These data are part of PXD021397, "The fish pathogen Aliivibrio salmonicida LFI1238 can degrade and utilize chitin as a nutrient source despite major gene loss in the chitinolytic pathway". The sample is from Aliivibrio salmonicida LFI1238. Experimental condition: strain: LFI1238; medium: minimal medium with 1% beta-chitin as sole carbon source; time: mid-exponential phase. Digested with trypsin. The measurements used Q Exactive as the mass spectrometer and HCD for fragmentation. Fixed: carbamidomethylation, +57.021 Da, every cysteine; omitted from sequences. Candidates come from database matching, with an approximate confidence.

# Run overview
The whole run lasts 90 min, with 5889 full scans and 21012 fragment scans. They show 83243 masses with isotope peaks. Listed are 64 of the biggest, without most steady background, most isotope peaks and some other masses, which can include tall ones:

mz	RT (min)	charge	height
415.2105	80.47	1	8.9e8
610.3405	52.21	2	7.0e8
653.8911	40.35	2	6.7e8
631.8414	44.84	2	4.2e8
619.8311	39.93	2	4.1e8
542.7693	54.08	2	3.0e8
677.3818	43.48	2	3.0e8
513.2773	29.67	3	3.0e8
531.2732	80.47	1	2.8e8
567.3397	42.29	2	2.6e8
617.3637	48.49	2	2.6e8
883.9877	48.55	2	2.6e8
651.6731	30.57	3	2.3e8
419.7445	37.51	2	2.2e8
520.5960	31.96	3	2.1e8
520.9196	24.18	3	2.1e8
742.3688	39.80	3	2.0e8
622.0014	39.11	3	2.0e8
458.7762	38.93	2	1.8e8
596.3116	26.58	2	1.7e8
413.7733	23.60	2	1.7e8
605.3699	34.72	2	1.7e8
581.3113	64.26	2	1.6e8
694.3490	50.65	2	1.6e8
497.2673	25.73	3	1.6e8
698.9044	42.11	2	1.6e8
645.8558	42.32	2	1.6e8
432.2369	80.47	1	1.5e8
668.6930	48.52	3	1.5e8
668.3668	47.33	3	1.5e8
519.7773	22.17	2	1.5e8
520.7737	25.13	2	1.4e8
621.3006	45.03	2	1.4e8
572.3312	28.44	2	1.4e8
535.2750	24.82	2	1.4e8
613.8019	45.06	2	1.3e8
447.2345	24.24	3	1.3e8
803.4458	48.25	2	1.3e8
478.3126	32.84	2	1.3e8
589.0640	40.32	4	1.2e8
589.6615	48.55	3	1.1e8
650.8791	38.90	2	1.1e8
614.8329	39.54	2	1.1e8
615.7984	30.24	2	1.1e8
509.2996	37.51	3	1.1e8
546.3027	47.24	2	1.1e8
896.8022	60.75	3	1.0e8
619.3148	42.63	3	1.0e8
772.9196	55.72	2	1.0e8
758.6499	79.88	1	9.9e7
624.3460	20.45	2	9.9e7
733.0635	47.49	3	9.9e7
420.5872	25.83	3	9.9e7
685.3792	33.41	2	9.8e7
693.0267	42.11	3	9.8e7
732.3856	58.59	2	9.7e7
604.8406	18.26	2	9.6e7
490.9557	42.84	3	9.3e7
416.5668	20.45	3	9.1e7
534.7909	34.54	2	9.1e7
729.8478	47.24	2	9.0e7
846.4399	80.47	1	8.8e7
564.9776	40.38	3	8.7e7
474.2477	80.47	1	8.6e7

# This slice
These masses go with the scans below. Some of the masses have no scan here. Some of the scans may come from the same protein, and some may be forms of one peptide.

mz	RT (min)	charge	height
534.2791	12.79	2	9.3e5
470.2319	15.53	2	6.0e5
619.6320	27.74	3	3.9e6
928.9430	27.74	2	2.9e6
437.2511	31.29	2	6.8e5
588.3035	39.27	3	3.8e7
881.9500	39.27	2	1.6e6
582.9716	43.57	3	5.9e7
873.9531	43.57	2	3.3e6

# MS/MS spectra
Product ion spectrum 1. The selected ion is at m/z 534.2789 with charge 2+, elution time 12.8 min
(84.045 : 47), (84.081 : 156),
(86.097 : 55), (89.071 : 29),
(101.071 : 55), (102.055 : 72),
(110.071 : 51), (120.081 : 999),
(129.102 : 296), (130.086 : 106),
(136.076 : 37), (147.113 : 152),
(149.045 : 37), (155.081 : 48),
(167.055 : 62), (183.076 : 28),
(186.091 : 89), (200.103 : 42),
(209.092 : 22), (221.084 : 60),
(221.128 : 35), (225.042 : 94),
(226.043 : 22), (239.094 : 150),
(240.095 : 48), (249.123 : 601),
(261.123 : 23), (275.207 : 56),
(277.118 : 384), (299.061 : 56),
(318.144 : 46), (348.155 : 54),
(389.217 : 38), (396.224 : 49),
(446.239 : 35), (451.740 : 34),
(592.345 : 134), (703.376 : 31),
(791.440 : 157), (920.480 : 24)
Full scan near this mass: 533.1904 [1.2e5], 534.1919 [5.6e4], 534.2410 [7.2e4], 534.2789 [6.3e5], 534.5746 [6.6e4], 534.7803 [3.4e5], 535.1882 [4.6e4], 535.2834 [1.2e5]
Peaks accounted for: 147.113 [y(1)]; 275.207 [y(2)]; 592.345 [y(5)]; 791.440 [y(7)]; 396.224 [y(7)^2]; 920.480 [y(8)]; 277.118 [b(2)]; 348.155 [b(3)]; 129.102 [y(1)-H2O]; 130.086 [y(1)-NH3]; 703.376 [y(6)-NH3]; 451.740 [y(8)-H2O^2]; 249.123 [a(2)]; 155.081 [int. GP]; 200.103 [int. AQ]; 261.123 [int. PY]; 318.144 [int. GPY]; 389.217 [int. PYK]; 446.239 [int. GPYK]; 84.045 [imm E-H2O]; 84.081 [imm K-NH3]; 101.071 [imm Q]; 102.055 [imm E]; 120.081 [imm F]; 136.076 [imm Y]
Putative peptide: FEAQGPYKK (confidence 99%)
Source protein: Exported protein (VSAL_I0356, B6EL36)

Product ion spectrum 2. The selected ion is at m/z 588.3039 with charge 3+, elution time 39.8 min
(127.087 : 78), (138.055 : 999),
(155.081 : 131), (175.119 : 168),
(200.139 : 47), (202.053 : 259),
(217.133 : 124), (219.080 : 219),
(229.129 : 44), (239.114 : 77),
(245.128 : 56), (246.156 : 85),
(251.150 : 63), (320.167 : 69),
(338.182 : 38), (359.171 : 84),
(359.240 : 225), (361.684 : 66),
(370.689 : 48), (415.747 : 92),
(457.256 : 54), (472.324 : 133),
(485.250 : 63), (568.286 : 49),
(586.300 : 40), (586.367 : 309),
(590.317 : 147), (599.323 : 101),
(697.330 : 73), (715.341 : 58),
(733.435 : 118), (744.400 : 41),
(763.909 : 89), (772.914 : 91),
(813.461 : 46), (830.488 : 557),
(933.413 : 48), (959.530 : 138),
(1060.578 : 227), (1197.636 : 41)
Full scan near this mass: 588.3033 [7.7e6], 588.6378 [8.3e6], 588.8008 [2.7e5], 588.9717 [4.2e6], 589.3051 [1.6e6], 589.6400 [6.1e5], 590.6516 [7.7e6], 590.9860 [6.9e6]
Peaks accounted for: 175.119 [y(1)]; 246.156 [y(2)]; 359.240 [y(3)]; 472.324 [y(4)]; 586.367 [y(5)]; 733.435 [y(6)]; 830.488 [y(7)]; 415.747 [y(7)^2]; 959.530 [y(8)]; 1060.578 [y(9)]; 1197.636 [y(10)]; 599.323 [y(10)^2]; 772.914 [y(13)^2]; 219.080 [b(2)]; 933.413 [b(8)]; 229.129 [y(2)-NH3]; 813.461 [y(7)-NH3]; 590.317 [y(10)-H2O^2]; 763.909 [y(13)-H2O^2]; 155.081 [b(2)-CH4SO]; 217.133 [int. PF-CO]; 239.114 [int. HT]; 245.128 [int. PF]; 251.150 [int. LH]; 338.182 [int. SLH]; 359.171 [int. PFN]; 485.250 [int. FSLH]
Putative peptide: AM[Oxidation]FSLHTEPFNIIAR (confidence 99%)
Source protein: Exported protein (VSAL_I0356, B6EL36)

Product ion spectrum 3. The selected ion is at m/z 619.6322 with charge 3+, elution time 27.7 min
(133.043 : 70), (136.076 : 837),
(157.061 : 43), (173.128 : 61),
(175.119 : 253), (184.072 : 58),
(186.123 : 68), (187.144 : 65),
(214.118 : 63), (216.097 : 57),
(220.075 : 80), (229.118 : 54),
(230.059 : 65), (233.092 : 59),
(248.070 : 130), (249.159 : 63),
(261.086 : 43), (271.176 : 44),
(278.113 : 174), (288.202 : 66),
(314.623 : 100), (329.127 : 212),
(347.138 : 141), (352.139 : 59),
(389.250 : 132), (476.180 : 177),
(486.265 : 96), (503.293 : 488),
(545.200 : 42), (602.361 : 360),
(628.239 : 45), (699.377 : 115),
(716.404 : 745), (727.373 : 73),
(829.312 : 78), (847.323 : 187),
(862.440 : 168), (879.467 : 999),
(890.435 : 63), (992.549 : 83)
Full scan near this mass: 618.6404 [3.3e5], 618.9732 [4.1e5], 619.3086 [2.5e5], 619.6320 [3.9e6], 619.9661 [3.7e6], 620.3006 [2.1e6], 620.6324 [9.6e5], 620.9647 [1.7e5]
Peaks accounted for: 175.119 [y(1)]; 288.202 [y(2)]; 389.250 [y(3)]; 503.293 [y(4)]; 602.361 [y(5)]; 716.404 [y(6)]; 879.467 [y(7)]; 992.549 [y(8)]; 248.070 [b(2)]; 347.138 [b(3)]; 476.180 [b(4)]; 271.176 [y(2)-NH3]; 186.123 [y(3)-H2O^2]; 486.265 [y(4)-NH3]; 699.377 [y(6)-NH3]; 862.440 [y(7)-NH3]; 230.059 [b(2)-H2O]; 329.127 [b(3)-H2O]; 545.200 [b(5)-H2O]; 847.323 [b(9)-H2O]; 133.043 [a(1)]; 220.075 [a(2)]; 214.118 [int. NV]; 216.097 [int. NT]; 229.118 [int. VE]; 278.113 [int. YN]; 136.076 [imm Y]
Putative peptide: CSVESTGGSIYNVNTIR (confidence 99%)
Source protein: Exported protein (VSAL_I0356, B6EL36)

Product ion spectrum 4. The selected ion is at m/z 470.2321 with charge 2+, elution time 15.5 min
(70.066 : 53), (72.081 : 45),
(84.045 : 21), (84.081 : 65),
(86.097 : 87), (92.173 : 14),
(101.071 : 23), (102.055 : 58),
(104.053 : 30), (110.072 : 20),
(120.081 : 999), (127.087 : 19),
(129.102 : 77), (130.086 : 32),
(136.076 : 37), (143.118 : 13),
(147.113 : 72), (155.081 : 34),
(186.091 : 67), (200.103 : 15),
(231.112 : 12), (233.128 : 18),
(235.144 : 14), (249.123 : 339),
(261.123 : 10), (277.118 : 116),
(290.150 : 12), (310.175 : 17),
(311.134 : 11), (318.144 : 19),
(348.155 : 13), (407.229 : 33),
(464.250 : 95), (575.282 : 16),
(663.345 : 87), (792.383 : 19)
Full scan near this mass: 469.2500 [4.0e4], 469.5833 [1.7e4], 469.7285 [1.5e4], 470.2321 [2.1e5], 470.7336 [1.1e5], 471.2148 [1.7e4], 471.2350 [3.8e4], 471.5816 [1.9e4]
Against scan 1, this peptide measures about 128.09 Da lighter. The peaks in common include that scan's b(2), b(3) and y(1). Shifted by that mass: that scan's y(5) to 464.250 (y(4) here), y(7) to 663.345 (y(6) here), y(8) to 792.383 (y(7) here).
Peaks accounted for: 147.113 [y(1)]; 310.175 [y(2)]; 407.229 [y(3)]; 464.250 [y(4)]; 663.345 [y(6)]; 792.383 [y(7)]; 277.118 [b(2)]; 348.155 [b(3)]; 129.102 [y(1)-H2O]; 130.086 [y(1)-NH3]; 575.282 [y(5)-NH3]; 249.123 [a(2)]; 127.087 [int. GP-CO]; 155.081 [int. GP]; 200.103 [int. AQ]; 233.128 [int. PY-CO]; 261.123 [int. PY]; 318.144 [int. GPY]; 70.066 [imm P]; 84.045 [imm E-H2O]; 84.081 [imm K-NH3]; 101.071 [imm Q]; 102.055 [imm E]; 120.081 [imm F]; 136.076 [imm Y]
Putative peptide: FEAQGPYK (confidence 99%)
Source protein: Exported protein (VSAL_I0356, B6EL36)

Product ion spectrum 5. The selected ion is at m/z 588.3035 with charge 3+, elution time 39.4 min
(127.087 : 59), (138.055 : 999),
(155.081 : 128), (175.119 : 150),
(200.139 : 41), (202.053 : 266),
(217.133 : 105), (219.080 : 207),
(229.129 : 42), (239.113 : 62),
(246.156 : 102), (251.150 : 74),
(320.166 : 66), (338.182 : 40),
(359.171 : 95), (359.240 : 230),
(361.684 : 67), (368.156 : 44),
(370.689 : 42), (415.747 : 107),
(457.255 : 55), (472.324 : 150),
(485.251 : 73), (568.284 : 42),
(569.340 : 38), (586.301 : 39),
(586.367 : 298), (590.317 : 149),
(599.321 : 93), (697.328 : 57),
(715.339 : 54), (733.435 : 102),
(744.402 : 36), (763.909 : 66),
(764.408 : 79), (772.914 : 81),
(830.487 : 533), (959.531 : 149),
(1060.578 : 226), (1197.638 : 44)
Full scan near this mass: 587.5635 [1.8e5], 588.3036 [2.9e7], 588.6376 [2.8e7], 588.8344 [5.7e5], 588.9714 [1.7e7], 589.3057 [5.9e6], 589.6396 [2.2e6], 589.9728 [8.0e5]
The same precursor as scan 2 and at about the same time. The peaks in common include that scan's y(6), y(7), y(7)^2, y(8), y(9), y(10), y(10)^2 and y(13)^2.
Peaks accounted for: 175.119 [y(1)]; 246.156 [y(2)]; 359.240 [y(3)]; 472.324 [y(4)]; 586.367 [y(5)]; 733.435 [y(6)]; 830.487 [y(7)]; 415.747 [y(7)^2]; 959.531 [y(8)]; 1060.578 [y(9)]; 1197.638 [y(10)]; 599.321 [y(10)^2]; 772.914 [y(13)^2]; 219.080 [b(2)]; 229.129 [y(2)-NH3]; 569.340 [y(5)-NH3]; 590.317 [y(10)-H2O^2]; 763.909 [y(13)-H2O^2]; 155.081 [b(2)-CH4SO]; 239.113 [int. HT]; 251.150 [int. LH]; 338.182 [int. SLH]; 359.171 [int. PFN]; 368.156 [int. HTE]; 485.251 [int. FSLH]; 764.408 [y(13)-H2O^2 isotope]
Putative peptide: AM[Oxidation]FSLHTEPFNIIAR (confidence 99%)
Source protein: Exported protein (VSAL_I0356, B6EL36)

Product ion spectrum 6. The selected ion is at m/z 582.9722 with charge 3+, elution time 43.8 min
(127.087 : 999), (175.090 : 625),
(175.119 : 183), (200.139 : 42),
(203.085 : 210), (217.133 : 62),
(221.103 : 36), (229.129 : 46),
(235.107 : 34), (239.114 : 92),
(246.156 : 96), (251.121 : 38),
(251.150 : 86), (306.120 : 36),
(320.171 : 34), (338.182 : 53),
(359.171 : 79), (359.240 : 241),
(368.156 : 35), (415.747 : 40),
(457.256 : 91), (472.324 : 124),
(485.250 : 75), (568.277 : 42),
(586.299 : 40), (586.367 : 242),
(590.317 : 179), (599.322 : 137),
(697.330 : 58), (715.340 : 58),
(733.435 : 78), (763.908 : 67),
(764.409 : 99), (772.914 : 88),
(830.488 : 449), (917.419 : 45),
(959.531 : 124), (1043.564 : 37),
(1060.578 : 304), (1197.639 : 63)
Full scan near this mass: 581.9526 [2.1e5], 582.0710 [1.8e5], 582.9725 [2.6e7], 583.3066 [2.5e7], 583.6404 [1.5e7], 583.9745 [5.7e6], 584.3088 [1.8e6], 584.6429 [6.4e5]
Relative to scan 5, this peptide measures about 15.99 Da lighter. The peaks in common include scan 5's y(6), y(7), y(7)^2, y(8), y(9), y(10), y(10)^2 and y(13)^2. Moved by the same mass: that scan's b(2) to 203.085.
Peaks accounted for: 175.119 [y(1)]; 246.156 [y(2)]; 359.240 [y(3)]; 472.324 [y(4)]; 586.367 [y(5)]; 733.435 [y(6)]; 830.488 [y(7)]; 415.747 [y(7)^2]; 959.531 [y(8)]; 1060.578 [y(9)]; 1197.639 [y(10)]; 599.322 [y(10)^2]; 772.914 [y(13)^2]; 203.085 [b(2)]; 917.419 [b(8)]; 229.129 [y(2)-NH3]; 590.317 [y(10)-H2O^2]; 763.908 [y(13)-H2O^2]; 175.090 [a(2)]; 221.103 [int. HT-H2O]; 235.107 [int. FS]; 239.114 [int. HT]; 251.150 [int. LH]; 320.171 [int. SLH-H2O]; 338.182 [int. SLH]; 359.171 [int. PFN]; 368.156 [int. HTE]; 485.250 [int. FSLH]; 764.409 [y(13)-H2O^2 isotope]
Putative peptide: AMFSLHTEPFNIIAR (confidence 99%)
Source protein: Exported protein (VSAL_I0356, B6EL36)

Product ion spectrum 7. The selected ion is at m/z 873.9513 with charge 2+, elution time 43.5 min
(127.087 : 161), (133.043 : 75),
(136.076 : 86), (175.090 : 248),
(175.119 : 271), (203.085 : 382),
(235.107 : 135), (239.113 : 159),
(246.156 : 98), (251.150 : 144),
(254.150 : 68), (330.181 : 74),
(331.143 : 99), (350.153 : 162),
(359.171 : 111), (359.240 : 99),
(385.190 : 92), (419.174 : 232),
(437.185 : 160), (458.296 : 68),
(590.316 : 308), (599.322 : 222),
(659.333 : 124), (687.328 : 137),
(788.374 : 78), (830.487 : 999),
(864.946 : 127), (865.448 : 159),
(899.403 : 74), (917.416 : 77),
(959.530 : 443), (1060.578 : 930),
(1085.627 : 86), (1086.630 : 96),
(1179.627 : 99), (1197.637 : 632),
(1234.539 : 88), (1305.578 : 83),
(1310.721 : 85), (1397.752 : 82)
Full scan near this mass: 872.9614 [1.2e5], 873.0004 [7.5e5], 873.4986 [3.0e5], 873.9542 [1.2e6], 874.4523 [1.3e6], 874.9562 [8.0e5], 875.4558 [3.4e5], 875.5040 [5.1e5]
The same neutral mass as scan 6, at another charge and at about the same time. Recurring here: that scan's y(1), y(2), y(3), y(7), y(8), y(9), y(10) and y(10)^2.
Peaks accounted for: 175.119 [y(1)]; 246.156 [y(2)]; 359.240 [y(3)]; 830.487 [y(7)]; 959.530 [y(8)]; 1060.578 [y(9)]; 1197.637 [y(10)]; 599.322 [y(10)^2]; 1310.721 [y(11)]; 1397.752 [y(12)]; 203.085 [b(2)]; 350.153 [b(3)]; 437.185 [b(4)]; 687.328 [b(6)]; 788.374 [b(7)]; 917.416 [b(8)]; 1179.627 [y(10)-H2O]; 590.316 [y(10)-H2O^2]; 419.174 [b(4)-H2O]; 899.403 [b(8)-H2O]; 175.090 [a(2)]; 659.333 [a(6)]; 864.946 [parent-H2O^2]; 235.107 [int. FS]; 239.113 [int. HT]; 251.150 [int. LH]; 359.171 [int. PFN]; 865.448 [parent-H2O^2 isotope]
Putative peptide: AMFSLHTEPFNIIAR (confidence 99%)
Source protein: Exported protein (VSAL_I0356, B6EL36)

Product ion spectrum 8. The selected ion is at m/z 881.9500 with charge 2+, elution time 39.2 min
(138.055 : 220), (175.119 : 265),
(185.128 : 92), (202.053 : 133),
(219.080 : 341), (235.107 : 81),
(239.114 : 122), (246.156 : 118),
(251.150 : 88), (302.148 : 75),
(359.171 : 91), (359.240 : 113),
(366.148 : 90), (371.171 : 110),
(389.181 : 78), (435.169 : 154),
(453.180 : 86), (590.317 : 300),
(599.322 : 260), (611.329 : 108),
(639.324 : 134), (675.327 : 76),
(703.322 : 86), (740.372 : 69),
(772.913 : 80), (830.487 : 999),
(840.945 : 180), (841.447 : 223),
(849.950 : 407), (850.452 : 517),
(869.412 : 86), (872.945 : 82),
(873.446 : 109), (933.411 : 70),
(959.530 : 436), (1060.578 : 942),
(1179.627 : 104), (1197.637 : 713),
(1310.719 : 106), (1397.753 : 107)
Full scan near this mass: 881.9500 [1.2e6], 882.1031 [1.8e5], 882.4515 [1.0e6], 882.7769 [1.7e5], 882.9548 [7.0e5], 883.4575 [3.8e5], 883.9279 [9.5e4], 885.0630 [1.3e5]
The same neutral mass as scan 5, in a different charge state and at about the same time. The peaks in common include scan 5's y(2), y(3), y(7), y(8), y(9), y(10), y(10)^2 and y(13)^2.
Peaks accounted for: 175.119 [y(1)]; 246.156 [y(2)]; 359.240 [y(3)]; 830.487 [y(7)]; 959.530 [y(8)]; 1060.578 [y(9)]; 1197.637 [y(10)]; 599.322 [y(10)^2]; 1310.719 [y(11)]; 1397.753 [y(12)]; 772.913 [y(13)^2]; 219.080 [b(2)]; 366.148 [b(3)]; 453.180 [b(4)]; 703.322 [b(6)]; 933.411 [b(8)]; 1179.627 [y(10)-H2O]; 590.317 [y(10)-H2O^2]; 302.148 [b(3)-CH4SO]; 389.181 [b(4)-CH4SO]; 435.169 [b(4)-H2O]; 639.324 [b(6)-CH4SO]; 740.372 [b(7)-CH4SO]; 869.412 [b(8)-CH4SO]; 675.327 [a(6)]; 849.950 [parent-CH4SO^2]; 872.945 [parent-H2O^2]; 185.128 [int. IA]; 235.107 [int. FS]; 239.114 [int. HT]; 251.150 [int. LH]; 359.171 [int. PFN]; 850.452 [parent-CH4SO^2 isotope]; 873.446 [parent-H2O^2 isotope]
Putative peptide: AM[Oxidation]FSLHTEPFNIIAR (confidence 99%)
Source protein: Exported protein (VSAL_I0356, B6EL36)

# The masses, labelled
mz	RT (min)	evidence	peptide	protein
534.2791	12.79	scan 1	FEAQGPYKK	Exported protein (B6EL36)
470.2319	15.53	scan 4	FEAQGPYK	Exported protein (B6EL36)
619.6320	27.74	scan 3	CSVESTGGSIYNVNTIR	Exported protein (B6EL36)
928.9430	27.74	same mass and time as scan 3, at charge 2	CSVESTGGSIYNVNTIR	Exported protein (B6EL36)
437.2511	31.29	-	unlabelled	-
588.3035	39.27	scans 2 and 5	AM[Oxidation]FSLHTEPFNIIAR	Exported protein (B6EL36)
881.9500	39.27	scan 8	AM[Oxidation]FSLHTEPFNIIAR	Exported protein (B6EL36)
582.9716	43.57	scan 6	AMFSLHTEPFNIIAR	Exported protein (B6EL36)
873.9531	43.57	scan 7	AMFSLHTEPFNIIAR	Exported protein (B6EL36)

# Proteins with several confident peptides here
- Scans 1, 2, 3, 4, 5, 6, 7 and 8: 4 peptides of Exported protein (VSAL_I0356, B6EL36). These scans cover residues 63-79, 103-111 and 114-128 of its 324 residues.